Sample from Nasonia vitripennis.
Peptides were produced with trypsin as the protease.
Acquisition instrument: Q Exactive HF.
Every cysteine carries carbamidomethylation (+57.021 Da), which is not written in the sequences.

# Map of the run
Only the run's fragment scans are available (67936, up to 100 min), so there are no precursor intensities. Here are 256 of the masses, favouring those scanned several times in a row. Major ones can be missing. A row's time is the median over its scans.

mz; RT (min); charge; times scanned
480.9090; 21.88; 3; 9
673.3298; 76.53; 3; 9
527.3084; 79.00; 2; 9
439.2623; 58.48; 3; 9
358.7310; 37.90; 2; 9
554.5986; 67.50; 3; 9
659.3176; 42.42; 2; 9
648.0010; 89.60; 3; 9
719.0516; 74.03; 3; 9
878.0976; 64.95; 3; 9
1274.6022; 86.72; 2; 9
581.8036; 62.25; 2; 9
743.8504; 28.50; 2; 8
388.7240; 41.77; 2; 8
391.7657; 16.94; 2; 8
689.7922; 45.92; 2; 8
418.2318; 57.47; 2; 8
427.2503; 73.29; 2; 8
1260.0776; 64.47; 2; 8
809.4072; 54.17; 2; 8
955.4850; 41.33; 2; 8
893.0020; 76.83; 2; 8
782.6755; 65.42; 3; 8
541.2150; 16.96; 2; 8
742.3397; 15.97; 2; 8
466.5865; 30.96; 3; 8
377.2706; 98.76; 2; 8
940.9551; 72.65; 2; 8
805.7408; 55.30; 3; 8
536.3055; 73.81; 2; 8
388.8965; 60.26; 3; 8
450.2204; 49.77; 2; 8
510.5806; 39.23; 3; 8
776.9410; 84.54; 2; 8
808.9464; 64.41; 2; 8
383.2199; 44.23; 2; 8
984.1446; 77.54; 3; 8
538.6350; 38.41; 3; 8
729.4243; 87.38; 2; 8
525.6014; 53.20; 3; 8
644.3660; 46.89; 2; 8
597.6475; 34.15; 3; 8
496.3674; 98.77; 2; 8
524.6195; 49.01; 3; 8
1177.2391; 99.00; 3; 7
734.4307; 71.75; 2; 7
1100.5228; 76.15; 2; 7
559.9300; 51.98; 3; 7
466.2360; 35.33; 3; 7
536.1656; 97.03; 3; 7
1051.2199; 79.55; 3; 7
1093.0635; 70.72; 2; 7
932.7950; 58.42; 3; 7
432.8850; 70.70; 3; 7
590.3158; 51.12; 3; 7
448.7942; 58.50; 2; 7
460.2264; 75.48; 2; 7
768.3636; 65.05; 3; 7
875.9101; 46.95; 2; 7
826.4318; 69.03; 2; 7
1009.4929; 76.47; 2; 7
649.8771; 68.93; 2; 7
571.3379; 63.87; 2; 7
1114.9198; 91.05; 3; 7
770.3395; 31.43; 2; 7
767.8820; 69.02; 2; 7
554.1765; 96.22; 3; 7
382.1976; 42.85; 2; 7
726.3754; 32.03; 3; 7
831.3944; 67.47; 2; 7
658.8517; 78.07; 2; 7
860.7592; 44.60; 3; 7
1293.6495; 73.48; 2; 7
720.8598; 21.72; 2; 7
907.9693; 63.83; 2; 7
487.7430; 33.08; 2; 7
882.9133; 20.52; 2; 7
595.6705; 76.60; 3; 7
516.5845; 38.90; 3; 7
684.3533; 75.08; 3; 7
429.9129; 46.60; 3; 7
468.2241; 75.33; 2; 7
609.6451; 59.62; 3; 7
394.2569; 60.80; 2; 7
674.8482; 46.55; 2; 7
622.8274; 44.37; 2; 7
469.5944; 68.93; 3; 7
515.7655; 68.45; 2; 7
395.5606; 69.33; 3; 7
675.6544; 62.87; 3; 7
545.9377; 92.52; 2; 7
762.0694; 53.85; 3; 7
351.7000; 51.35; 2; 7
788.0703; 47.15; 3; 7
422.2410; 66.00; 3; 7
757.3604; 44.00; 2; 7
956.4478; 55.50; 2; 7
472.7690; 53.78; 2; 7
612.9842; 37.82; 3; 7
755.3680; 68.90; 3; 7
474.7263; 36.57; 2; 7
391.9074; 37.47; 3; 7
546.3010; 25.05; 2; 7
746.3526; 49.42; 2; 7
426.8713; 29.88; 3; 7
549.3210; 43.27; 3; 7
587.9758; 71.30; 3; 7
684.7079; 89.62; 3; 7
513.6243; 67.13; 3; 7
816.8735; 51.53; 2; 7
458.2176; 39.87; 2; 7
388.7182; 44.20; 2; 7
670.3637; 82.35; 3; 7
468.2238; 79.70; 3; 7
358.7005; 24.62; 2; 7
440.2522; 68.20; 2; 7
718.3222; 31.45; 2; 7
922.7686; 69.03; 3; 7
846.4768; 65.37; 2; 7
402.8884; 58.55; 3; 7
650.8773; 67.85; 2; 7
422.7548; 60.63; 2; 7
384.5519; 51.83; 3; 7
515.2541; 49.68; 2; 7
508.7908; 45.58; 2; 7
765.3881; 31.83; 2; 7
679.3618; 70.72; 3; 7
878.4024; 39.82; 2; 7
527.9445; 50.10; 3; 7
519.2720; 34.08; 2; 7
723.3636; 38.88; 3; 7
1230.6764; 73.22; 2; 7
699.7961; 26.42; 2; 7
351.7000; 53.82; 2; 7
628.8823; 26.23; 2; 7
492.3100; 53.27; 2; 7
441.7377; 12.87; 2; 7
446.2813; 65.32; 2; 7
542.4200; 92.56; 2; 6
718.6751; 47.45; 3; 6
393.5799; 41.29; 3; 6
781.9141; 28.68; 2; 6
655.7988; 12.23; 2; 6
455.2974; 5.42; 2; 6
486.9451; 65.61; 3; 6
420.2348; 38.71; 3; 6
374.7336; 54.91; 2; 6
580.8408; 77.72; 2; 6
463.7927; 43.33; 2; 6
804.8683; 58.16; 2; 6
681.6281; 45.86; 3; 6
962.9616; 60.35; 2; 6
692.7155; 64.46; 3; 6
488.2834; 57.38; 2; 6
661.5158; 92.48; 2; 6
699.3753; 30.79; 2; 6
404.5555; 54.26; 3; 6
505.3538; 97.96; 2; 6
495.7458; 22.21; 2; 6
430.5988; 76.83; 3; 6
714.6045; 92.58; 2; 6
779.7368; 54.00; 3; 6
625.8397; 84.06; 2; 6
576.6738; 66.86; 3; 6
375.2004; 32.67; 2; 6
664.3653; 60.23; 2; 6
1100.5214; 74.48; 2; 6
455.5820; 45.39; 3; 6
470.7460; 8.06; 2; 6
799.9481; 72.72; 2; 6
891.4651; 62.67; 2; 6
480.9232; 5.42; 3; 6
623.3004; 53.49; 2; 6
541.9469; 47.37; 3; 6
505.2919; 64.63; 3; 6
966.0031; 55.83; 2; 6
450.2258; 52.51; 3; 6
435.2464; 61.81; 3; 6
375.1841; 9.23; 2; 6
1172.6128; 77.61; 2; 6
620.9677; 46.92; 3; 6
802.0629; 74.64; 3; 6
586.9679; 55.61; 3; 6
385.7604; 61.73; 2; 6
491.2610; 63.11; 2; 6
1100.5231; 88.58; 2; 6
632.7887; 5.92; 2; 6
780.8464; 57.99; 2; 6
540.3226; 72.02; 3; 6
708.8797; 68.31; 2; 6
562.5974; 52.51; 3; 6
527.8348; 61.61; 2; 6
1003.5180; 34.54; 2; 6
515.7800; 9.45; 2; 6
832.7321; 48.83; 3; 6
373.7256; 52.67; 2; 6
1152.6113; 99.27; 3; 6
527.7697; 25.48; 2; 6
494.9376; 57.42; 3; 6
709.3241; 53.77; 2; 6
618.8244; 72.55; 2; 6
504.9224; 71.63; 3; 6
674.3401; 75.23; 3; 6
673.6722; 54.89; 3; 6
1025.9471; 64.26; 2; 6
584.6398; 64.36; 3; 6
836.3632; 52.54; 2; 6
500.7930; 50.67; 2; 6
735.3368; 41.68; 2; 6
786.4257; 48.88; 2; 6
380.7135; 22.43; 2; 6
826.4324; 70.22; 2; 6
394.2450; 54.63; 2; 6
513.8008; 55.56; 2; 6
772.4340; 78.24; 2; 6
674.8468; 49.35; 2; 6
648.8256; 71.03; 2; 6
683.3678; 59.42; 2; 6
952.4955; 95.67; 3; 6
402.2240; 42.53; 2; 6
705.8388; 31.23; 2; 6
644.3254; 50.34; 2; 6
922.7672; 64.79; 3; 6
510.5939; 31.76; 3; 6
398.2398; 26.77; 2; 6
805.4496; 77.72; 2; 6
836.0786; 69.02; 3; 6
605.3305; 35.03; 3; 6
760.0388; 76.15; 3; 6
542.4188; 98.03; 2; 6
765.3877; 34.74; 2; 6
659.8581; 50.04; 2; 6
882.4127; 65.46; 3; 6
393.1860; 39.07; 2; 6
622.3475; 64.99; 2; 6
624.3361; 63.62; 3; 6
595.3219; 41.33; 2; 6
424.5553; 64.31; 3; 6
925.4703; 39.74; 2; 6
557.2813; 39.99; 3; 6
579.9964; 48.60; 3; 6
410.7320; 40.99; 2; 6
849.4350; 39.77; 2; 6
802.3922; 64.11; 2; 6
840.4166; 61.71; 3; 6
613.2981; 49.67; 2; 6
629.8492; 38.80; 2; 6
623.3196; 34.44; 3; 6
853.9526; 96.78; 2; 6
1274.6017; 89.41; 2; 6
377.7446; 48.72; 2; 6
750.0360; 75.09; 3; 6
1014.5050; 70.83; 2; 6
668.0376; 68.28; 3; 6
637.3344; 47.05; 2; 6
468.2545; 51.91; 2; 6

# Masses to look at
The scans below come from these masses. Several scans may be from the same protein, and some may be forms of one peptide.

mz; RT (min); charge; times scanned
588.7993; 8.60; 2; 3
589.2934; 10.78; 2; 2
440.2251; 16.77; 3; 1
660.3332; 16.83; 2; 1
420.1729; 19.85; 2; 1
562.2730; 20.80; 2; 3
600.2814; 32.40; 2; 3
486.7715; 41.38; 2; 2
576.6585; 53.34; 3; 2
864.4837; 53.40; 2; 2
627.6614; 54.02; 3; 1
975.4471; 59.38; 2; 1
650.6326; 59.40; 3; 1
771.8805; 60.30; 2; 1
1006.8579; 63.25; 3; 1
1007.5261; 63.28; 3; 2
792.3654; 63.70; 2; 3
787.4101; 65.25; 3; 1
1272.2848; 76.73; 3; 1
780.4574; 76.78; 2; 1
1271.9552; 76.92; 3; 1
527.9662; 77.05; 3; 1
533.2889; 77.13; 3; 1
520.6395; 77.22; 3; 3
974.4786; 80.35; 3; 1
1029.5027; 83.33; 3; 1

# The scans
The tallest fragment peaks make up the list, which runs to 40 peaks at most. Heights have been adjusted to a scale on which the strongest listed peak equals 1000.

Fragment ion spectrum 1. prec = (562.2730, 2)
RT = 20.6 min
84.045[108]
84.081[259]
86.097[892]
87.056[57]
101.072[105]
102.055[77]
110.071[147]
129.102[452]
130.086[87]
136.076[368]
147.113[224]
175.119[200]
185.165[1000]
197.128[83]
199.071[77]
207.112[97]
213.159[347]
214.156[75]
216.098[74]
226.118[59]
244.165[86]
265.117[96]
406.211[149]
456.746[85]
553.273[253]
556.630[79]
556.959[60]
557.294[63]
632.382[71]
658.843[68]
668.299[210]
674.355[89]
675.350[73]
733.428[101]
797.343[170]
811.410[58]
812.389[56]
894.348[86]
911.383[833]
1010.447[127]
Putative peptide: IVNEDYNTR
Match probability: 0.99
Source protein: non-specific serine/threonine protein kinase (A0A7M7T6N7)
Peak identities: {"a2+": 185.165, "Imm-L/I": 86.097, "y7+": 911.383, "Imm-Y": 136.076, "b2+": 213.159, "y4+": 553.273, "y5+": 668.299, "y1+": 175.119, "y6+": 797.343, "y8+": 1010.447, "Imm-E-H2O": 84.045, "Imm-E": 102.055, "int. NT": 216.098, "Imm-N": 87.056}

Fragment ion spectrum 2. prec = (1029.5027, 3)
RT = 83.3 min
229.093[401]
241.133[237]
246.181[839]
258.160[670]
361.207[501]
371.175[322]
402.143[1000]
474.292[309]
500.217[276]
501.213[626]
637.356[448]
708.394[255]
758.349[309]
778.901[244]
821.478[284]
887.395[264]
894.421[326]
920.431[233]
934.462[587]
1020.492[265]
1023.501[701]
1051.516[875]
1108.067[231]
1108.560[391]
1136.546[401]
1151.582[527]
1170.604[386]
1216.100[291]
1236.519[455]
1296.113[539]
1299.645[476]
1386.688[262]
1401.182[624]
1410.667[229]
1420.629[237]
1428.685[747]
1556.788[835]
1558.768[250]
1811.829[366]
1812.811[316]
Putative peptide: WVPLCESIGTTIDIDHLIEGHQYSFR
Match probability: 0.90
Source protein: non-specific serine/threonine protein kinase (A0A7M7T6N7)
Peak identities: {"y18++": 1051.516, "precursor-H2O+++": 1023.501, "a2+": 258.160, "y24++": 1401.182, "y24+++": 934.462, "y22++": 1296.113, "y20++": 1151.582, "y9+": 1136.546, "y19++ iso1": 1108.560, "y7+": 894.421, "int. PLC": 371.175, "y21++": 1216.100, "int. PLCE": 500.217, "y11+": 1386.688, "y19++": 1108.067}

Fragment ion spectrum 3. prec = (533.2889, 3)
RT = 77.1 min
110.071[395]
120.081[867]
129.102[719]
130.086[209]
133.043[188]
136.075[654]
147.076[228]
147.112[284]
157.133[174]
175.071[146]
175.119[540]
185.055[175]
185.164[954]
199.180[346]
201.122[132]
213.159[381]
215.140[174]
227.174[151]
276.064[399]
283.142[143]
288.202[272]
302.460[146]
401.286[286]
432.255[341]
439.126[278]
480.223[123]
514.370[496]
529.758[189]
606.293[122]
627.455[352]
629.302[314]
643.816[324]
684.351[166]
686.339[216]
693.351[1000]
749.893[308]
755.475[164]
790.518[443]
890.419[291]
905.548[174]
Putative peptide: VIVLDVPSPPEGPLK and a calcium ion in place of two protons (+37.947 Da), position not fixed by the fragments
Match probability: 0.40
Source protein: non-specific serine/threonine protein kinase (A0A7M7T6N7), if the peptide is right
Peak identities: {"y13++": 693.351, "a2+": 185.164, "y1-H2O+": 129.102, "b2+": 213.159, "y12++": 643.816, "y14++": 749.893, "y1+": 147.112, "y1-NH3+": 130.086, "y10++": 529.758, "y13-H2O++": 684.351, "y9++": 480.223}

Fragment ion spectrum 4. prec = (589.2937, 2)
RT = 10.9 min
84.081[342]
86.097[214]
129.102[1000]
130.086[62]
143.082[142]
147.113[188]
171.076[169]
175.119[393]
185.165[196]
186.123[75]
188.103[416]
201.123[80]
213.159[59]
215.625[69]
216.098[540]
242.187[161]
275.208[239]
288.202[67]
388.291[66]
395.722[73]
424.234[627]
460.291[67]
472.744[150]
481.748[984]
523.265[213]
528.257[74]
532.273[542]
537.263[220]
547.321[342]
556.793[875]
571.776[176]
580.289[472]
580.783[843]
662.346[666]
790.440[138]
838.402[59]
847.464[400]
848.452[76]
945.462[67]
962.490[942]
Putative peptide: NTN(+0.98)GKDSATLR
Match probability: 0.99
Source protein: non-specific serine/threonine protein kinase (A0A7M7T6N7)
Peak identities: {"y9++": 481.748, "y9+": 962.490, "precursor-NH3++": 580.783, "y6+": 662.346, "y8++": 424.234, "y10++": 532.273, "b2+": 216.098, "precursor-H2O++": 580.289, "a2+": 188.103, "y8+": 847.464, "y1+": 175.119, "Imm-K-NH3": 84.081, "y5+": 547.321, "Imm-L/I": 86.097, "y10-H2O++": 523.265, "y9-H2O++": 472.744, "y7+": 790.440, "int. GK": 186.123, "y7++": 395.722, "y9-NH3+": 945.462, "y2+": 288.202, "y4+": 460.291}

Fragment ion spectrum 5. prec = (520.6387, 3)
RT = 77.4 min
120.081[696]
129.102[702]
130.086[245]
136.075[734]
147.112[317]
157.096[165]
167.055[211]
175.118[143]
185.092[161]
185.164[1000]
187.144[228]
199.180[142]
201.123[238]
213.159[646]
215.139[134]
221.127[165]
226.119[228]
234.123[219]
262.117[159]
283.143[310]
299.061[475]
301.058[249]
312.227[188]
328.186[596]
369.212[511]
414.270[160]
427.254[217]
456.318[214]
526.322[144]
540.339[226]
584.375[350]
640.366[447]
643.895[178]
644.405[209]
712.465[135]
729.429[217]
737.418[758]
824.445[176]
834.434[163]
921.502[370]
Putative peptide: VIVLDVPSPPEGPLK
Match probability: 0.99
Source protein: non-specific serine/threonine protein kinase (A0A7M7T6N7)
Peak identities: {"a2+": 185.164, "y7+": 737.418, "y1-H2O+": 129.102, "b2+": 213.159, "int. VLD": 328.186, "y7++": 369.212, "y6+": 640.366, "y9+": 921.502, "y1+": 147.112, "y1-NH3+": 130.086, "b5+": 540.339, "int. VLDV": 427.254, "b3+": 312.227, "y8+": 824.445, "y4+": 414.270}

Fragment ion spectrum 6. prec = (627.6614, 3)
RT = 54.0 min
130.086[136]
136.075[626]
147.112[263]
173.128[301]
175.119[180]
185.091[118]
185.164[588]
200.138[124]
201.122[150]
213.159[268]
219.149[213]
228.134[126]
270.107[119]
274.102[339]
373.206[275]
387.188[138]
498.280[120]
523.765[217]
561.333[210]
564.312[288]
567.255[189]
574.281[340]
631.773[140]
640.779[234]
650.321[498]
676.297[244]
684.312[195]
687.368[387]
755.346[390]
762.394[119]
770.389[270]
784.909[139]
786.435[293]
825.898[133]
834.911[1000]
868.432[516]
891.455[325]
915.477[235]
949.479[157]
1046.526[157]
Putative peptide: VLEALRSDSGEYTLTAR
Match probability: 0.90
Source protein: non-specific serine/threonine protein kinase (A0A7M7T6N7)
Peak identities: {"y15++": 834.911, "Imm-Y": 136.075, "a2+": 185.164, "int. SGE": 274.102, "y16++": 891.455, "y14++": 770.389, "b2+": 213.159, "y5+": 561.333, "y1+": 175.119, "y15-H2O++": 825.898}

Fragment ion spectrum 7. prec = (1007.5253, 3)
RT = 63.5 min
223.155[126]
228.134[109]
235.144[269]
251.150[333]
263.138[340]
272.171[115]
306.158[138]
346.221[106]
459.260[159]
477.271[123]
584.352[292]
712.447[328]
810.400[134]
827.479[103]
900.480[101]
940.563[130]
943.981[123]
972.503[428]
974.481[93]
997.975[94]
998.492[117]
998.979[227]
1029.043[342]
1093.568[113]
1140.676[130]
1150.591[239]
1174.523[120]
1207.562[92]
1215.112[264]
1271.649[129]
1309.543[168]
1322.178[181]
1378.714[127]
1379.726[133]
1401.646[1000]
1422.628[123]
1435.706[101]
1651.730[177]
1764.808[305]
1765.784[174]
Putative peptide: YVLTLENELGSCSAGANVTVIDKPSKPR picked at isotope +2
Match probability: 0.99
Source protein: non-specific serine/threonine protein kinase (A0A7M7T6N7)
Peak identities: {"y19++": 972.503, "y20++": 1029.043, "b2+": 263.138, "y6+": 712.447, "y5+": 584.352, "a2+": 235.144, "y23++": 1215.112, "y22++": 1150.591, "y25++": 1322.178, "b4-H2O+": 459.260, "y8+": 940.563, "y10+": 1140.676, "y24++": 1271.649, "y26++": 1378.714, "y18++": 943.981, "b4+": 477.271, "y2+": 272.171, "y21++": 1093.568, "y7+": 827.479, "y17++": 900.480}

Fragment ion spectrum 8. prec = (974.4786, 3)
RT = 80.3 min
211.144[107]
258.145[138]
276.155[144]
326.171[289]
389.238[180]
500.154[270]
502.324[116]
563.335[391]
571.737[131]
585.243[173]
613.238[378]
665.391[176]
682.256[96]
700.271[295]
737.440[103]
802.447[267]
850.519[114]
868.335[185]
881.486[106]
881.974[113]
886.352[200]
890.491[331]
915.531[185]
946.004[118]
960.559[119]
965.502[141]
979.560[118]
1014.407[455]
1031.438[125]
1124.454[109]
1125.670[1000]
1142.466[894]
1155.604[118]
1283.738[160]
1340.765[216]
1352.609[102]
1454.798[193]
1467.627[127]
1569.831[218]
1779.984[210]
Putative peptide: DSCHLSWQQPLDNGGTPILHYIIEK
Match probability: 0.99
Source protein: non-specific serine/threonine protein kinase (A0A7M7T6N7)
Peak identities: {"y9+": 1125.670, "b9+": 1142.466, "b8+": 1014.407, "y9++": 563.335, "b5+": 613.238, "y16++": 890.491, "b6+": 700.271, "int. PLD": 326.171, "b4+": 500.154, "y6+": 802.447, "y14+": 1569.831, "y12+": 1340.765, "y16+": 1779.984, "b7+": 886.352, "y13+": 1454.798, "y7+": 915.531, "b7-H2O+": 868.335, "y3+": 389.238, "y5+": 665.391, "a5+": 585.243, "y11+": 1283.738, "y2+": 276.155, "y2-H2O+": 258.145, "b9++": 571.737, "b12+": 1467.627, "y17-NH3++": 946.004, "y4+": 502.324, "y16-NH3++": 881.974, "b9-H2O+": 1124.454, "int. PL": 211.144, "y16-H2O++": 881.486, "b11+": 1352.609, "b6-H2O+": 682.256}

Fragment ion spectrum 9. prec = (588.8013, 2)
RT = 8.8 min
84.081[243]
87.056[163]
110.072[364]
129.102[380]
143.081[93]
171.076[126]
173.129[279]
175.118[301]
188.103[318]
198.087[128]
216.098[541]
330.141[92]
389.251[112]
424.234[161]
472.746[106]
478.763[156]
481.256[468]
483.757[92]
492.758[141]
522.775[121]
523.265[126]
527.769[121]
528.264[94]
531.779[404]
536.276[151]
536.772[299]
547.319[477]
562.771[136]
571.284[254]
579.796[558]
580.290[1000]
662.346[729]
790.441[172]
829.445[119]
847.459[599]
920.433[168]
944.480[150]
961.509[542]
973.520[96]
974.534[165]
Relative to scan 4, the neutral mass is about 0.98 Da lighter. The peaks in common include that scan's b2+, y1+, y5+, y6+, y7+, y8+ and y8++. Shifted by that mass, divided by the ion's charge: that scan's y9+ to 961.509, y9++ to 481.256, y10++ to 531.779.
Putative peptide: NTNGKDSATLR
Match probability: 0.99
Source protein: non-specific serine/threonine protein kinase (A0A7M7T6N7)
Peak identities: {"precursor-NH3++": 580.290, "y6+": 662.346, "y8+": 847.459, "precursor-H2O++": 579.796, "y9+": 961.509, "b2+": 216.098, "y5+": 547.319, "y9++": 481.256, "y10++": 531.779, "a2+": 188.103, "y1+": 175.118, "Imm-K-NH3": 84.081, "y7+": 790.441, "a1+": 87.056, "y8++": 424.234, "y9-NH3+": 944.480, "b2-H2O+": 198.087, "y10-NH3++": 523.265, "y10-H2O++": 522.775, "y8-H2O+": 829.445, "y3+": 389.251, "y9-NH3++": 472.746, "b3+": 330.141}

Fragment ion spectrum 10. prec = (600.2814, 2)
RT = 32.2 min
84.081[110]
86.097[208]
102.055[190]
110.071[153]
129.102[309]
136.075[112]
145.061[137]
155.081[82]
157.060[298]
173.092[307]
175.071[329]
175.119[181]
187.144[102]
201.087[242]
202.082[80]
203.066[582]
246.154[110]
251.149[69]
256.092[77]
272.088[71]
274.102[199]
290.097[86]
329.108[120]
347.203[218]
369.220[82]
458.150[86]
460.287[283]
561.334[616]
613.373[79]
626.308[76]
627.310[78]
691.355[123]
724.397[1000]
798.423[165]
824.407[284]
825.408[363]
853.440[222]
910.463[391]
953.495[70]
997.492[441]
Putative peptide: SDSGEYTLTAR
Match probability: 0.99
Source protein: non-specific serine/threonine protein kinase (A0A7M7T6N7)
Peak identities: {"y6+": 724.397, "y5+": 561.334, "b2+": 203.066, "y9+": 997.492, "y8+": 910.463, "a2+": 175.071, "int. TA": 173.092, "y4+": 460.287, "y7+": 853.440, "y3+": 347.203, "Imm-L/I": 86.097, "int. SGE": 274.102, "Imm-E": 102.055, "y1+": 175.119, "int. SG": 145.061, "b4-H2O+": 329.108, "Imm-Y": 136.075, "y2+": 246.154, "b5-H2O+": 458.150, "b3+": 290.097, "int. TA-H2O": 155.081, "int. SGE-H2O": 256.092, "b3-H2O+": 272.088}

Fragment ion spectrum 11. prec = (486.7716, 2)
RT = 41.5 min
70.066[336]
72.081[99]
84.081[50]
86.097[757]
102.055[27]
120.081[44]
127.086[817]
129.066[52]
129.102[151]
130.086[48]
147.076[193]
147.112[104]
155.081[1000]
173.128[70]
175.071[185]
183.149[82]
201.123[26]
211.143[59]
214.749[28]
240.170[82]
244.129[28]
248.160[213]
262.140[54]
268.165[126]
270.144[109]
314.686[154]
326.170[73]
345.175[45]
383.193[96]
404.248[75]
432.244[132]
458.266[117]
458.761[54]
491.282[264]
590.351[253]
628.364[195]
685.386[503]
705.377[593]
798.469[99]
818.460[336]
Putative peptide: GPLDVSGVTK
Match probability: 0.99
Source protein: non-specific serine/threonine protein kinase (A0A7M7T6N7)
Peak identities: {"b2+": 155.081, "a2+": 127.086, "Imm-L/I": 86.097, "y7+": 705.377, "Imm-P": 70.066, "y8+": 818.460, "y5+": 491.282, "y6+": 590.351, "y2+": 248.160, "y1-H2O+": 129.102, "b3+": 268.165, "y1+": 147.112, "Imm-V": 72.081, "b4+": 383.193, "int. PL-CO": 183.149, "a3+": 240.170, "y4+": 404.248, "int. PLD": 326.170, "int. VT-CO": 173.128, "int. PL": 211.143, "Imm-K-NH3": 84.081, "y1-NH3+": 130.086, "int. SGVT": 345.175, "int. VSG": 244.129, "int. VT": 201.123}

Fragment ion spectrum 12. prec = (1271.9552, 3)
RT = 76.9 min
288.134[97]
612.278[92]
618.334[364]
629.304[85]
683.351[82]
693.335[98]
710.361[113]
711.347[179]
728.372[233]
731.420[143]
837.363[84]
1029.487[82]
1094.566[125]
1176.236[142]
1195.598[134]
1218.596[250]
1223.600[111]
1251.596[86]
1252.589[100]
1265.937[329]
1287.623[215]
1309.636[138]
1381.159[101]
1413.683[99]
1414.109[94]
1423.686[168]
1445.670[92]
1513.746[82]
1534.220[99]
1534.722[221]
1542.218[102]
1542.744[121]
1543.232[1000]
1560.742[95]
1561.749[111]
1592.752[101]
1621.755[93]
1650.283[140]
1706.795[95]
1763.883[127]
Putative peptide: WTINNVPVEADERHEIFTTHNNTSFEIPFAQR picked at isotope +1
Match probability: 0.90
Source protein: non-specific serine/threonine protein kinase (A0A7M7T6N7)
Peak identities: {"y26++": 1543.232, "y5+": 618.334, "precursor-NH3+++": 1265.937, "b6+": 728.372, "y26-NH3++": 1534.722, "y21++": 1287.623, "b6-NH3+": 711.347, "y12+": 1423.686, "y6+": 731.420, "y11+": 1309.636, "y10+": 1195.598, "y9+": 1094.566, "y13-H2O+": 1542.744, "b6-H2O+": 710.361, "y13+ iso1": 1561.749, "y27++": 1592.752, "b21++": 1252.589, "y26-H2O++": 1534.220, "b2+": 288.134, "y29++": 1706.795, "y13+": 1560.742, "b5-NH3+": 612.278, "b5+": 629.304}

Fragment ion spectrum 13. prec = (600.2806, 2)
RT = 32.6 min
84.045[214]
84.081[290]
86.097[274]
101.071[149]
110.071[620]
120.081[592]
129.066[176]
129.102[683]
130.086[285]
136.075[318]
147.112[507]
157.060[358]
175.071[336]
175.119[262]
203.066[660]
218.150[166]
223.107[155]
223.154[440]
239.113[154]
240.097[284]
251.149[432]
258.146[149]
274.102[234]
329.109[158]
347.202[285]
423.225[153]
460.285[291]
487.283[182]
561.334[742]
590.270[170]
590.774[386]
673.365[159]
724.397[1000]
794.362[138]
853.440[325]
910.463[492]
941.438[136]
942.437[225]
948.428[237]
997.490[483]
The same precursor as scan 10 and at about the same time. The peaks in common include that scan's y1+, y3+, y4+, y5+, y6+, y7+, y8+ and y9+.
Putative peptide: SDSGEYTLTAR
Match probability: 0.99
Source protein: non-specific serine/threonine protein kinase (A0A7M7T6N7)
Peak identities: {"y6+": 724.397, "y5+": 561.334, "b2+": 203.066, "y8+": 910.463, "y9+": 997.490, "a2+": 175.071, "y7+": 853.440, "Imm-Y": 136.075, "y4+": 460.285, "y3+": 347.202, "Imm-L/I": 86.097, "y1+": 175.119, "int. SGE": 274.102, "Imm-E-H2O": 84.045, "b4-H2O+": 329.109}

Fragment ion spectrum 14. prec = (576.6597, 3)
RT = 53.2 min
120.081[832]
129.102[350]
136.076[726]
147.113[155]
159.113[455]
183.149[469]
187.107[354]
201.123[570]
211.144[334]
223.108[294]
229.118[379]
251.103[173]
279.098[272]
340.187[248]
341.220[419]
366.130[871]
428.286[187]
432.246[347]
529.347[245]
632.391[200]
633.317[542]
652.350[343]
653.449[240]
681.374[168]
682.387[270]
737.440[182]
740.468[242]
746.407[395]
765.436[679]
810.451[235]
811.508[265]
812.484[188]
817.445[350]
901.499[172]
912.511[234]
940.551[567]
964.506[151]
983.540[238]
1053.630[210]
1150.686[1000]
Putative peptide: VSYDIPIEASPKPIAK
Match probability: 0.99
Source protein: non-specific serine/threonine protein kinase (A0A7M7T6N7)
Peak identities: {"y11+": 1150.686, "int. SYD": 366.130, "Imm-Y": 136.076, "y2-NH3+": 201.123, "y9+": 940.551, "a2+": 159.113, "b2+": 187.107, "y1-H2O+": 129.102, "y8+": 811.508, "int. PIE": 340.187, "y7+": 740.468, "y10+": 1053.630, "y12++": 632.391, "y4+": 428.286, "y1+": 147.113}

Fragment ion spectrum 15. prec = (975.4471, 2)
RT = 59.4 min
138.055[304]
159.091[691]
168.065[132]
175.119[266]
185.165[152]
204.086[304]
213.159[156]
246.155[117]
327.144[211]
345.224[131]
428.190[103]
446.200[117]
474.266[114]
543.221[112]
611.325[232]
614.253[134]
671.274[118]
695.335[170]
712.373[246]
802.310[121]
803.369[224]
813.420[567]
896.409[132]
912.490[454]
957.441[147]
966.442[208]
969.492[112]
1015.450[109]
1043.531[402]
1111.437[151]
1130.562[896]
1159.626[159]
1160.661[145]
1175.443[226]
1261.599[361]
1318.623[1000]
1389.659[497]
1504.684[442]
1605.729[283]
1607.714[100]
Putative peptide: GTWTDAGMSMVTTHEVAR
Match probability: 0.99
Source protein: non-specific serine/threonine protein kinase (A0A7M7T6N7)
Peak identities: {"y12+": 1318.623, "y10+": 1130.562, "Imm-W": 159.091, "y7+": 813.420, "y13+": 1389.659, "y8+": 912.490, "y14+": 1504.684, "y9+": 1043.531, "y11+": 1261.599, "y15+": 1605.729, "y1+": 175.119, "y6+": 712.373, "y5+": 611.325, "y15++": 803.369, "b3-H2O+": 327.144, "precursor-H2O++": 966.442, "y13++": 695.335, "b6-H2O+": 614.253, "y16++": 896.409, "y3+": 345.224, "b8-H2O+": 802.310, "b7-H2O+": 671.274, "b4+": 446.200, "y2+": 246.155, "y4+": 474.266, "b5-H2O+": 543.221, "b4-H2O+": 428.190}

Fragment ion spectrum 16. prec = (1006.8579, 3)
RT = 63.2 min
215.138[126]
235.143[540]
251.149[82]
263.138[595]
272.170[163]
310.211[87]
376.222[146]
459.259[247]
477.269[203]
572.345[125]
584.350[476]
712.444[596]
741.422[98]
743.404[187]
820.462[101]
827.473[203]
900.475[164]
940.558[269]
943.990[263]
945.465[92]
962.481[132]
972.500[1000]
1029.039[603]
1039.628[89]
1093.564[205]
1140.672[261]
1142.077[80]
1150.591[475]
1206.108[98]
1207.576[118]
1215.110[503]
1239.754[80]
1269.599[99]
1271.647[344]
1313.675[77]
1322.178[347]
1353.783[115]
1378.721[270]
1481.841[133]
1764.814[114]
Putative peptide: YVLTLENELGSCSAGANVTVIDKPSKPR
Match probability: 0.99
Source protein: non-specific serine/threonine protein kinase (A0A7M7T6N7)
Peak identities: {"y19++": 972.500, "y20++": 1029.039, "y6+": 712.444, "b2+": 263.138, "a2+": 235.143, "y23++": 1215.110, "y5+": 584.350, "y22++": 1150.591, "y25++": 1322.178, "y24++": 1271.647, "y26++": 1378.721, "y8+": 940.558, "y18++": 943.990, "y10+": 1140.672, "b4-H2O+": 459.259, "y21++": 1093.564, "y7+": 827.473, "b4+": 477.269, "y17++": 900.475, "y2+": 272.170, "b3+": 376.222, "y14+": 1481.841, "b8+": 962.481, "int. LT": 215.138, "b5-H2O+": 572.345, "y12+": 1353.783, "y16++": 820.462, "y14++": 741.422, "y23-H2O++": 1206.108, "b8-NH3+": 945.465, "y9+": 1039.628, "y22-NH3++": 1142.077, "y11+": 1239.754}

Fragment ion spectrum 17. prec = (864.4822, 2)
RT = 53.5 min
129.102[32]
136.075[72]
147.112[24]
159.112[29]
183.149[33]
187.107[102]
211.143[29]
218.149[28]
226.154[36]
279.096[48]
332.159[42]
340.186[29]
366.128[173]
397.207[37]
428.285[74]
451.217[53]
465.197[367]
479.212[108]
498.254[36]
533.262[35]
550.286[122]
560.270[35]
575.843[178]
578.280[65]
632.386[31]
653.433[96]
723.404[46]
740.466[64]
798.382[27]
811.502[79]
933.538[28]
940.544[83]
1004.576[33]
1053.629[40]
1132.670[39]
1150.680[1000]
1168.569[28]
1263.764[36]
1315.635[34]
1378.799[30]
The same neutral mass as scan 14, at another charge and at about the same time. The peaks in common include that scan's y1+, y4+, y7+, y8+, y9+, y10+, y11+ and y12++.
Putative peptide: VSYDIPIEASPKPIAK
Match probability: 0.99
Source protein: non-specific serine/threonine protein kinase (A0A7M7T6N7)
Peak identities: {"y11+": 1150.680, "b4+": 465.197, "y11++": 575.843, "int. SYD": 366.128, "a5+": 550.286, "int. SYDI": 479.212, "b2+": 187.107, "y6+": 653.433, "y9+": 940.544, "y8+": 811.502, "y4+": 428.285, "Imm-Y": 136.075, "b5+": 578.280, "y7+": 740.466, "int. YD": 279.096, "b3-H2O+": 332.159, "y10+": 1053.629, "y11-H2O+": 1132.670, "int. PIEAS": 498.254, "y12+": 1263.764, "int. PK": 226.154, "b5-H2O+": 560.270, "int. IP-CO": 183.149, "y1-H2O+": 129.102, "y12++": 632.386, "y13+": 1378.799, "a2+": 159.112, "int. PIE": 340.186, "int. IP": 211.143, "y2+": 218.149, "y1+": 147.112}

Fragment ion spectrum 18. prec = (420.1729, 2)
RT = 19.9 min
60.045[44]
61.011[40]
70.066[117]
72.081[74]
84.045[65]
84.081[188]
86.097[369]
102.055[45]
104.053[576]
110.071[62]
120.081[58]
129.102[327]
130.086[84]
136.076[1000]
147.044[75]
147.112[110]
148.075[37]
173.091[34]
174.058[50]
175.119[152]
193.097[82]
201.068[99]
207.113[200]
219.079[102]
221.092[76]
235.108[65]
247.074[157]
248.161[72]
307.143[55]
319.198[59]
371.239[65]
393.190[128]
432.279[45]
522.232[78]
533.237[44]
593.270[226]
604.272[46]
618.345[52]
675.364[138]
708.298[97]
Putative peptide: MDAESMR
Match probability: 0.99
Source protein: non-specific serine/threonine protein kinase (A0A7M7T6N7)
Peak identities: {"Imm-M": 104.053, "y5+": 593.270, "b2+": 247.074, "y1+": 175.119, "y3+": 393.190, "a2+": 219.079, "y6+": 708.298, "y4+": 522.232, "Imm-E-H2O": 84.045, "Imm-E": 102.055, "Imm-S": 60.045}
Probable second peptide in the scan: YGGELATK/2 at m/z 419.72, with y1+ 147.112, b2+ 221.092, y2+ 248.161, y3+ 319.198, y4+ 432.279, y6+ 618.345, y7+ 675.364

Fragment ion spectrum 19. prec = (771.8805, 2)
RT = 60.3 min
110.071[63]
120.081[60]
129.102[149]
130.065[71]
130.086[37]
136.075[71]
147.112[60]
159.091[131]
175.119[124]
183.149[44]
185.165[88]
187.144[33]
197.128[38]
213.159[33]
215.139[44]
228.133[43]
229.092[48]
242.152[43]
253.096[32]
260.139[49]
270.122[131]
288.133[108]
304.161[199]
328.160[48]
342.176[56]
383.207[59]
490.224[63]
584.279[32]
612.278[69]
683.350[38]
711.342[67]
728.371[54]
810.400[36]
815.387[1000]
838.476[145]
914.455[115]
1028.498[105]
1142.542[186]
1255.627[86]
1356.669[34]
Putative peptide: WTINNVPVEADER
Match probability: 0.99
Source protein: non-specific serine/threonine protein kinase (A0A7M7T6N7)
Peak identities: {"y7+": 815.387, "y2+": 304.161, "y10+": 1142.542, "b2-H2O+": 270.122, "Imm-W": 159.091, "y1+": 175.119, "y8+": 914.455, "b2+": 288.133, "y9+": 1028.498, "y11+": 1255.627, "b5-NH3+": 612.278, "b6-NH3+": 711.342, "y4+": 490.224, "b3-H2O+": 383.207, "int. INN": 342.176, "b6+": 728.371, "a2+": 260.139, "int. NN": 229.092, "int. NNV": 328.160, "int. TI": 215.139, "int. IN": 228.133, "int. VP": 197.128, "y12+": 1356.669, "int. TI-CO": 187.144}

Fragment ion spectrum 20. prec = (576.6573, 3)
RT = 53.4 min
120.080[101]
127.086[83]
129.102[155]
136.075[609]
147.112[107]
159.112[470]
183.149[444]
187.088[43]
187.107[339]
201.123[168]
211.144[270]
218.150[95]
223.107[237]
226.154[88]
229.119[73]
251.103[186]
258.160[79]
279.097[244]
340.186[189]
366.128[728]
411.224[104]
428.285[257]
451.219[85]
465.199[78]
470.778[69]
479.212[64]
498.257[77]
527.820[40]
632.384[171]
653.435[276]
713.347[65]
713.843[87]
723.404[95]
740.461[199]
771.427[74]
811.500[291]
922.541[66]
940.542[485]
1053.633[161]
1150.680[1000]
The same neutral mass as scan 17, at another charge and at about the same time. Recurring here: that scan's y4+, y6+, y7+, y8+, y9+, y10+, y11+ and y12++.
Putative peptide: VSYDIPIEASPKPIAK
Match probability: 0.99
Source protein: non-specific serine/threonine protein kinase (A0A7M7T6N7)
Peak identities: {"y11+": 1150.680, "int. SYD": 366.128, "Imm-Y": 136.075, "y9+": 940.542, "a2+": 159.112, "int. IP-CO": 183.149, "b2+": 187.107, "y8+": 811.500, "y6+": 653.435, "int. IP": 211.144, "y4+": 428.285, "int. YD": 279.097, "int. SY-CO": 223.107, "y7+": 740.461, "int. PIE": 340.186, "int. SY": 251.103, "y12++": 632.384, "y2-NH3+": 201.123, "y10+": 1053.633, "y1-H2O+": 129.102, "y1+": 147.112, "int. PIEA": 411.224, "y2+": 218.150, "int. PK": 226.154, "b4+": 465.199, "int. PIEAS": 498.257, "y14++": 771.427, "int. DI": 229.119, "y9++": 470.778, "y9-H2O+": 922.541, "int. SYDI": 479.212}

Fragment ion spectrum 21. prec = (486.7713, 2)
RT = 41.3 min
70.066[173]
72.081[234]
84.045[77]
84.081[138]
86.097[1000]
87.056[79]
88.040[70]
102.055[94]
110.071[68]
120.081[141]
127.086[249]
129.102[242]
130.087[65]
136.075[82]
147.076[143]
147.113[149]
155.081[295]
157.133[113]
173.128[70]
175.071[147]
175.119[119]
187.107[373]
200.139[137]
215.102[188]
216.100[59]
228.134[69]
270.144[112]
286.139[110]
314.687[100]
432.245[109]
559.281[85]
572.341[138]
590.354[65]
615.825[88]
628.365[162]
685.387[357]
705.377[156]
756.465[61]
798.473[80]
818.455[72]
The same precursor as scan 11 and at about the same time. Recurring here: scan 11's b2+, y1+, y6+, y7+ and y8+.
Putative peptide: GPLDVSGVTK
Match probability: 0.90
Source protein: non-specific serine/threonine protein kinase (A0A7M7T6N7)
Peak identities: {"Imm-L/I": 86.097, "int. VS": 187.107, "b2+": 155.081, "a2+": 127.086, "y1-H2O+": 129.102, "Imm-V": 72.081, "int. DV": 215.102, "Imm-P": 70.066, "y7+": 705.377, "y1+": 147.113, "Imm-K-NH3": 84.081, "y6-H2O+": 572.341, "y8+": 818.455, "Imm-D": 88.040, "y6+": 590.354, "y1-NH3+": 130.087}

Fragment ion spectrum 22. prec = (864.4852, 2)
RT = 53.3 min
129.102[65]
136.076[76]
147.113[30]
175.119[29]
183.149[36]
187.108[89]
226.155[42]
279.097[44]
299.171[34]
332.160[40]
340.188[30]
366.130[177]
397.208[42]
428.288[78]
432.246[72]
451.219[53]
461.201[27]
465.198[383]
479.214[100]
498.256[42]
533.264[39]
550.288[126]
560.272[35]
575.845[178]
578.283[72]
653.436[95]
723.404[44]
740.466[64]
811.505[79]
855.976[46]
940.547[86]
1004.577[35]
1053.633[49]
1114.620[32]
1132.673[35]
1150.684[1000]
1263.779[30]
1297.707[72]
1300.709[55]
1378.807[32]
Same neutral mass as scan 14, at another charge and at about the same time. The peaks in common include scan 14's b2+, y1+, y4+, y7+, y8+, y9+, y10+ and y11+.
Putative peptide: VSYDIPIEASPKPIAK
Match probability: 0.99
Source protein: non-specific serine/threonine protein kinase (A0A7M7T6N7)
Peak identities: {"y11+": 1150.684, "b4+": 465.198, "y11++": 575.845, "int. SYD": 366.130, "a5+": 550.288, "int. SYDI": 479.214, "y6+": 653.436, "b2+": 187.108, "y9+": 940.547, "y8+": 811.505, "y4+": 428.288, "Imm-Y": 136.076, "b5+": 578.283, "y1-H2O+": 129.102, "y7+": 740.466, "y10+": 1053.633, "precursor-NH3++": 855.976, "int. YD": 279.097, "int. PIEAS": 498.256, "int. PK": 226.155, "b3-H2O+": 332.160, "y11-H2O+": 1132.673, "b5-H2O+": 560.272, "y13+": 1378.807, "int. PIE": 340.188, "y12+": 1263.779, "y1+": 147.113}

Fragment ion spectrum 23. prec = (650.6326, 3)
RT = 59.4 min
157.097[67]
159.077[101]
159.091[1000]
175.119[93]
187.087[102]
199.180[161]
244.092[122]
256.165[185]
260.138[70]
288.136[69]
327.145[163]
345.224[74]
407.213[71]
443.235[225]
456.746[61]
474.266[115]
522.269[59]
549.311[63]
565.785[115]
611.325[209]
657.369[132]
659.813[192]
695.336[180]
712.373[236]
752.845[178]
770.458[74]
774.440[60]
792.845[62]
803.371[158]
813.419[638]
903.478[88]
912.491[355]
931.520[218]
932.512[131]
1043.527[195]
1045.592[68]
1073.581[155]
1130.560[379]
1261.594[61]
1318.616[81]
The same neutral mass as scan 15, in a different charge state and at about the same time. Recurring here: scan 15's y7+, y8+, y9+, y10+, y11+, y12+, y13++ and y15++.
Putative peptide: GTWTDAGMSMVTTHEVAR
Match probability: 0.99
Source protein: non-specific serine/threonine protein kinase (A0A7M7T6N7)
Peak identities: {"Imm-W": 159.091, "y7+": 813.419, "y10+": 1130.560, "y8+": 912.491, "y6+": 712.373, "y5+": 611.325, "y9+": 1043.527, "y12++": 659.813, "y13++": 695.336, "y14++": 752.845, "b3-H2O+": 327.145, "y15++": 803.371, "int. DAG": 244.092, "y10++": 565.785, "y4+": 474.266, "b2+": 159.077, "y1+": 175.119, "y12+": 1318.616, "y3+": 345.224, "y7++": 407.213, "y8++": 456.746, "y11+": 1261.594, "y9++": 522.269}

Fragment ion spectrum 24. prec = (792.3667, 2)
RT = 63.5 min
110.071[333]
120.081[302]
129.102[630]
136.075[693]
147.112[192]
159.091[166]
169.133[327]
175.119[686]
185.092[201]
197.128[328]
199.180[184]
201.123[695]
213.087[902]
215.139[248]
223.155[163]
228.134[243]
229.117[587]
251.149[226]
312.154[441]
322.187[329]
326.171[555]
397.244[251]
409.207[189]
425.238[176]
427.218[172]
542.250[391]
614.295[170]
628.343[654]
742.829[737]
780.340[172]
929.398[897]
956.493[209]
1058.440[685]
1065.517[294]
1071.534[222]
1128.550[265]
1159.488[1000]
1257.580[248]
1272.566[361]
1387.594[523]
Putative peptide: VPDLTEGEEYEFR
Match probability: 0.99
Source protein: non-specific serine/threonine protein kinase (A0A7M7T6N7)
Peak identities: {"y9+": 1159.488, "int. PD": 213.087, "y7+": 929.398, "y12++": 742.829, "int. DL-CO": 201.123, "Imm-Y": 136.075, "y1+": 175.119, "y8+": 1058.440, "int. DL": 229.117, "int. PDL": 326.171, "y11+": 1387.594, "b3+": 312.154, "y10+": 1272.566, "y2+": 322.187, "b2+": 197.128, "a2+": 169.133, "Imm-F": 120.081, "a4+": 397.244, "int. LT": 215.139, "int. PD-CO": 185.092, "b4+": 425.238, "int. PDLT": 427.218, "y4+": 614.295}

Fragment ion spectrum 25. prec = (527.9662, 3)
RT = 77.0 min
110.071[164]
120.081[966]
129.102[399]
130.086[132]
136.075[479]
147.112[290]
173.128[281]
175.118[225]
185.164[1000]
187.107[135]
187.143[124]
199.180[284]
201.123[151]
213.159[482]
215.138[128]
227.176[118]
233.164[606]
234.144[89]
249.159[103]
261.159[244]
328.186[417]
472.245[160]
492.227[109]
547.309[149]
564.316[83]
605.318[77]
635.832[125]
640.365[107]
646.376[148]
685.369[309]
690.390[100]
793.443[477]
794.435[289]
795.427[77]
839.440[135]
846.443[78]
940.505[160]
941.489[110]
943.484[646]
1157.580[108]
Putative peptide: VIVLDVPSPPEGPLK plus a sodium ion in place of a proton (+21.982 Da), site not determined
Match probability: 0.40
Source protein: non-specific serine/threonine protein kinase (A0A7M7T6N7), if the peptide is right
Peak identities: {"a2+": 185.164, "y9+": 943.484, "b2+": 213.159, "int. VLD": 328.186, "y1-H2O+": 129.102, "y13++": 685.369, "y1+": 147.112, "y9++": 472.245, "y1-NH3+": 130.086, "y12++": 635.832, "y11+": 1157.580}

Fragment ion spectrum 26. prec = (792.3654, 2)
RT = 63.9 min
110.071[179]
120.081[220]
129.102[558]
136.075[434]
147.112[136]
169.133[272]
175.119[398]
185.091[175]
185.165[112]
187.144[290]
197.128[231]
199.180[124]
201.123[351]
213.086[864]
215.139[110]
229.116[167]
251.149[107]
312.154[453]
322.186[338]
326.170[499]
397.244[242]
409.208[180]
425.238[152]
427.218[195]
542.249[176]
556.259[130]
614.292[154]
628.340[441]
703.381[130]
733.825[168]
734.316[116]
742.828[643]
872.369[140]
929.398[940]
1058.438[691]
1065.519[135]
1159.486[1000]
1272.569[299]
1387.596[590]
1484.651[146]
The same precursor as scan 24 and at about the same time. Recurring here: that scan's y2+, y4+, y7+, y8+, y9+, y10+, y11+ and y12++.
Putative peptide: VPDLTEGEEYEFR
Match probability: 0.99
Source protein: non-specific serine/threonine protein kinase (A0A7M7T6N7)
Peak identities: {"y9+": 1159.486, "y7+": 929.398, "int. PD": 213.086, "y8+": 1058.438, "y12++": 742.828, "y11+": 1387.596, "int. PDL": 326.170, "b3+": 312.154, "Imm-Y": 136.075, "y1+": 175.119, "int. DL-CO": 201.123, "y2+": 322.186, "y10+": 1272.569, "int. LT-CO": 187.144, "a2+": 169.133, "a4+": 397.244, "b2+": 197.128, "Imm-F": 120.081, "int. PDLT": 427.218, "int. PD-CO": 185.091, "y12-H2O++": 733.825, "int. DL": 229.116, "y4+": 614.292, "b4+": 425.238, "y12+": 1484.651, "y6+": 872.369, "int. PDLTE": 556.259, "y12-NH3++": 734.316, "int. LT": 215.139}

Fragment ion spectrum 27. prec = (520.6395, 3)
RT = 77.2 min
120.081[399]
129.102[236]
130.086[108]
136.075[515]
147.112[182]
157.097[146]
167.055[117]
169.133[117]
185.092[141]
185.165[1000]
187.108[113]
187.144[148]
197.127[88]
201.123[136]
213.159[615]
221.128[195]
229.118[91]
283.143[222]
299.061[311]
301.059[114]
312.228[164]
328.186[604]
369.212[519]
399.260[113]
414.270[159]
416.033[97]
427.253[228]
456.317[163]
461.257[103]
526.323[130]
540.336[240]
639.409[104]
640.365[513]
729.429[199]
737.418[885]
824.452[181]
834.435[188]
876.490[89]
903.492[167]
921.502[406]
The same precursor as scan 5 and at about the same time. The peaks in common include scan 5's b5+, y1+, y4+, y6+, y7+, y7++, y8+ and y9+.
Putative peptide: VIVLDVPSPPEGPLK
Match probability: 0.99
Source protein: non-specific serine/threonine protein kinase (A0A7M7T6N7)
Peak identities: {"a2+": 185.165, "y7+": 737.418, "b2+": 213.159, "int. VLD": 328.186, "y7++": 369.212, "y6+": 640.365, "y9+": 921.502, "b5+": 540.336, "y1-H2O+": 129.102, "int. VLDV": 427.253, "y1+": 147.112, "y8+": 824.452, "y9-H2O+": 903.492, "b3+": 312.228, "y4+": 414.270, "int. PS-CO": 157.097, "int. PS": 185.092, "int. LD-CO": 201.123, "int. VP-CO": 169.133, "y1-NH3+": 130.086, "b6+": 639.409, "y9++": 461.257, "int. LD": 229.118, "int. VP": 197.127}

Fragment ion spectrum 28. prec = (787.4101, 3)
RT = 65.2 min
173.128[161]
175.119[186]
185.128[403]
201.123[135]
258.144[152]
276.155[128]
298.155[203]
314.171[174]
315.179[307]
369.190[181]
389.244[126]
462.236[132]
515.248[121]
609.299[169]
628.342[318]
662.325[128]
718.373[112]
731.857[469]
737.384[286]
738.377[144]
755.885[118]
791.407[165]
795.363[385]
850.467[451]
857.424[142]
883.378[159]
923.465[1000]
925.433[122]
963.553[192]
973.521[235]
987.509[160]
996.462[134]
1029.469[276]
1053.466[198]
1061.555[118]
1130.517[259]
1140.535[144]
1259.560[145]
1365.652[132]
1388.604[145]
Putative peptide: LSWKPPKDDGGSEILNYAIEK
Match probability: 0.90
Source protein: non-specific serine/threonine protein kinase (A0A7M7T6N7)
Peak identities: {"y17++": 923.465, "y7+": 850.467, "y6+": 737.384, "y8+": 963.553, "y6++": 369.190, "int. AIE": 314.171, "a2+": 173.128, "y18++": 987.509, "y2-H2O+": 258.144, "b2+": 201.123, "int. LNYA": 462.236, "y2+": 276.155, "y3+": 389.244, "b14++": 755.885}

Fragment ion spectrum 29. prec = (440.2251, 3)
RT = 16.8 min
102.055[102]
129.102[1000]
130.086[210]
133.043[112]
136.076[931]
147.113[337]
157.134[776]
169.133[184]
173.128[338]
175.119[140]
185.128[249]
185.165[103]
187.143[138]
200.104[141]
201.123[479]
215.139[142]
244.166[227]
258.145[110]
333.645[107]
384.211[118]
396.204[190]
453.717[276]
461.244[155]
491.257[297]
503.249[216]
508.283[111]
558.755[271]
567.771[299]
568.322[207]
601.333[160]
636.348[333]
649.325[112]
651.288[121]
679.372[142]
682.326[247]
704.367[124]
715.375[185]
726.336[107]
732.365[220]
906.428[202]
Putative peptide: ALEVDSDKTNAR
Match probability: 0.99
Source protein: non-specific serine/threonine protein kinase (A0A7M7T6N7)
Peak identities: {"a2+": 157.134, "y10++": 567.771, "y8++": 453.717, "b2+": 185.128, "y9++": 503.249, "y8+": 906.428, "y7++": 396.204, "y4+": 461.244, "y1+": 175.119, "y6+": 704.367, "Imm-E": 102.055}

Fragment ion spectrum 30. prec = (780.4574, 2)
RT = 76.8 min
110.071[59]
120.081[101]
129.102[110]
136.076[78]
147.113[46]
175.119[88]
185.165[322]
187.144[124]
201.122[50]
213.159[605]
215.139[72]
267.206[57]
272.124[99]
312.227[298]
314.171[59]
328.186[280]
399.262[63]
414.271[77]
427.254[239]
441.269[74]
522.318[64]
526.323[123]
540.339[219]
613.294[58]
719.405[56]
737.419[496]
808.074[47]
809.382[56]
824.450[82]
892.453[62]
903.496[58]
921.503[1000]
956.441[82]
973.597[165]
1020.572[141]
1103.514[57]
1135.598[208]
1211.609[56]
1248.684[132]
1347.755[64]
Same neutral mass as scan 27, in a different charge state and at about the same time. Shared peaks include scan 27's b2+, b3+, b5+, y1+, y4+, y7+, y8+ and y9+.
Putative peptide: VIVLDVPSPPEGPLK
Match probability: 0.99
Source protein: non-specific serine/threonine protein kinase (A0A7M7T6N7)
Peak identities: {"y9+": 921.503, "b2+": 213.159, "y7+": 737.419, "a2+": 185.165, "b3+": 312.227, "int. VLD": 328.186, "int. VLDV": 427.254, "b5+": 540.339, "y11+": 1135.598, "y10+": 1020.572, "y12+": 1248.684, "y1-H2O+": 129.102, "y8+": 824.450, "y4+": 414.271, "int. IVLD": 441.269, "y13+": 1347.755, "y9-H2O+": 903.496, "y7-H2O+": 719.405, "y1+": 147.113}

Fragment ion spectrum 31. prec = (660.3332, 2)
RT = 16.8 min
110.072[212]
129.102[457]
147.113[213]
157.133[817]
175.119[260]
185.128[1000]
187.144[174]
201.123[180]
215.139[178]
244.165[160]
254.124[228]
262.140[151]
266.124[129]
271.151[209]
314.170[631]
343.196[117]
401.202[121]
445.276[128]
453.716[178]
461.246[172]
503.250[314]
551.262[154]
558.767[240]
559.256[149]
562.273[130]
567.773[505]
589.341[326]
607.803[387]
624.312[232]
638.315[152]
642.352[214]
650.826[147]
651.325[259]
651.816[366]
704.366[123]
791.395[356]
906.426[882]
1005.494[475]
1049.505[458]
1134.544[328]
Putative peptide: ALEVDSDKTNAR picked at isotope +1
Match probability: 0.99
Source protein: non-specific serine/threonine protein kinase (A0A7M7T6N7)
Peak identities: {"b2+": 185.128, "y8+": 906.426, "a2+": 157.133, "b3+": 314.170, "y10++": 567.773, "y9+": 1005.494, "y7+": 791.395, "y10+": 1134.544, "y5+": 589.341, "y9++": 503.250, "y1+": 175.119, "precursor-NH3++": 651.325, "y10-H2O++": 558.767, "y11++": 624.312, "y8++": 453.716, "y4+": 461.246, "y10-NH3++": 559.256, "precursor-H2O++": 650.826, "y6+": 704.366}

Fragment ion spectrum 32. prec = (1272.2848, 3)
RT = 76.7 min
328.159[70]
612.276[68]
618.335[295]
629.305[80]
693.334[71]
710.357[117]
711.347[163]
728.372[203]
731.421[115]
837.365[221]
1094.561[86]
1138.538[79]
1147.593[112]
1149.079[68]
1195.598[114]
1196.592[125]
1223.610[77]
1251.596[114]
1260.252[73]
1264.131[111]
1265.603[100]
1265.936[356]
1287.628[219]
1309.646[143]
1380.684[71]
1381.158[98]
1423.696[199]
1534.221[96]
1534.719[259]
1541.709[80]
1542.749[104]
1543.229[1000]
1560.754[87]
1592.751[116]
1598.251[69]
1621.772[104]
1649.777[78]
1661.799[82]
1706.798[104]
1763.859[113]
Putative peptide: WTINNVPVEADERHEIFTTHNNTSFEIPFAQR picked at isotope +2
Match probability: 0.90
Source protein: non-specific serine/threonine protein kinase (A0A7M7T6N7)
Peak identities: {"y26++": 1543.229, "precursor-NH3+++": 1265.936, "y5+": 618.335, "y26-NH3++": 1534.719, "y21++": 1287.628, "b6+": 728.372, "y12+": 1423.696, "b6-NH3+": 711.347, "y11+": 1309.646, "y10+ iso1": 1196.592, "b6-H2O+": 710.357, "y27++": 1592.751, "y6+": 731.421, "y10+": 1195.598, "y13-H2O+": 1542.749, "y29++": 1706.798, "precursor-H2O+++": 1265.603, "y26-H2O++": 1534.221, "y13+": 1560.754, "y9+": 1094.561, "b14+": 1661.799, "b5+": 629.305, "b26++": 1541.709, "y28++": 1649.777, "y23++": 1380.684, "int. NNV": 328.159, "b27++": 1598.251, "b5-NH3+": 612.276}

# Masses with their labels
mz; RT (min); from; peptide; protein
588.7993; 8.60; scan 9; NTNGKDSATLR; non-specific serine/threonine protein kinase (A0A7M7T6N7)
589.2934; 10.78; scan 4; NTN(+0.98)GKDSATLR; non-specific serine/threonine protein kinase (A0A7M7T6N7)
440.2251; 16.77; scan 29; ALEVDSDKTNAR; non-specific serine/threonine protein kinase (A0A7M7T6N7)
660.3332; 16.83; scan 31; ALEVDSDKTNAR picked at isotope +1; non-specific serine/threonine protein kinase (A0A7M7T6N7)
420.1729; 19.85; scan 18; MDAESMR; non-specific serine/threonine protein kinase (A0A7M7T6N7)
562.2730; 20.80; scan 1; IVNEDYNTR; non-specific serine/threonine protein kinase (A0A7M7T6N7)
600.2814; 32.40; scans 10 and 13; SDSGEYTLTAR; non-specific serine/threonine protein kinase (A0A7M7T6N7)
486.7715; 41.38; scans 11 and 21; GPLDVSGVTK; non-specific serine/threonine protein kinase (A0A7M7T6N7)
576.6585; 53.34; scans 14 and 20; VSYDIPIEASPKPIAK; non-specific serine/threonine protein kinase (A0A7M7T6N7)
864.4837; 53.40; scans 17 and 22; VSYDIPIEASPKPIAK; non-specific serine/threonine protein kinase (A0A7M7T6N7)
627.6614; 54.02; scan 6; VLEALRSDSGEYTLTAR; non-specific serine/threonine protein kinase (A0A7M7T6N7)
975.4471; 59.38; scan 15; GTWTDAGMSMVTTHEVAR; non-specific serine/threonine protein kinase (A0A7M7T6N7)
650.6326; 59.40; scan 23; GTWTDAGMSMVTTHEVAR; non-specific serine/threonine protein kinase (A0A7M7T6N7)
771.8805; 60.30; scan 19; WTINNVPVEADER; non-specific serine/threonine protein kinase (A0A7M7T6N7)
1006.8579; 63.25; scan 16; YVLTLENELGSCSAGANVTVIDKPSKPR; non-specific serine/threonine protein kinase (A0A7M7T6N7)
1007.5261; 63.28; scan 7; YVLTLENELGSCSAGANVTVIDKPSKPR picked at isotope +2; non-specific serine/threonine protein kinase (A0A7M7T6N7)
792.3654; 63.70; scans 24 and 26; VPDLTEGEEYEFR; non-specific serine/threonine protein kinase (A0A7M7T6N7)
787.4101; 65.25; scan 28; LSWKPPKDDGGSEILNYAIEK; non-specific serine/threonine protein kinase (A0A7M7T6N7)
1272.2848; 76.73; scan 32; WTINNVPVEADERHEIFTTHNNTSFEIPFAQR picked at isotope +2; non-specific serine/threonine protein kinase (A0A7M7T6N7)
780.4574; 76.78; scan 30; VIVLDVPSPPEGPLK; non-specific serine/threonine protein kinase (A0A7M7T6N7)
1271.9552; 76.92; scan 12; WTINNVPVEADERHEIFTTHNNTSFEIPFAQR picked at isotope +1; non-specific serine/threonine protein kinase (A0A7M7T6N7)
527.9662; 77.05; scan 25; VIVLDVPSPPEGPLK plus a sodium ion in place of a proton (+21.982 Da), site not determined (only a guess); non-specific serine/threonine protein kinase (A0A7M7T6N7), if the peptide is right
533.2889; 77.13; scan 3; VIVLDVPSPPEGPLK with a calcium ion in place of two protons (+37.947 Da); the site is not settled (only a guess); non-specific serine/threonine protein kinase (A0A7M7T6N7), if the peptide is right
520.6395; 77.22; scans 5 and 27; VIVLDVPSPPEGPLK; non-specific serine/threonine protein kinase (A0A7M7T6N7)
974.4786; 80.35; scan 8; DSCHLSWQQPLDNGGTPILHYIIEK; non-specific serine/threonine protein kinase (A0A7M7T6N7)
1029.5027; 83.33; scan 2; WVPLCESIGTTIDIDHLIEGHQYSFR; non-specific serine/threonine protein kinase (A0A7M7T6N7)

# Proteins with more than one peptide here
- Scans 1, 2, 4, 5, 6, 7, 8, 9, 10, 11, 12, 13, 14, 15, 16, 17, 18, 19, 20, 21, 22, 23, 24, 26, 27, 28, 29, 30, 31 and 32: 17 peptides of non-specific serine/threonine protein kinase (A0A7M7T6N7). These scans cover residues 5780-5788, 5791-5833, 5844-5897, 5973-5997, 6043-6090, 6096-6158 and 6164-6181 of its 9453 residues. Scans 3 and 25 may belong here too.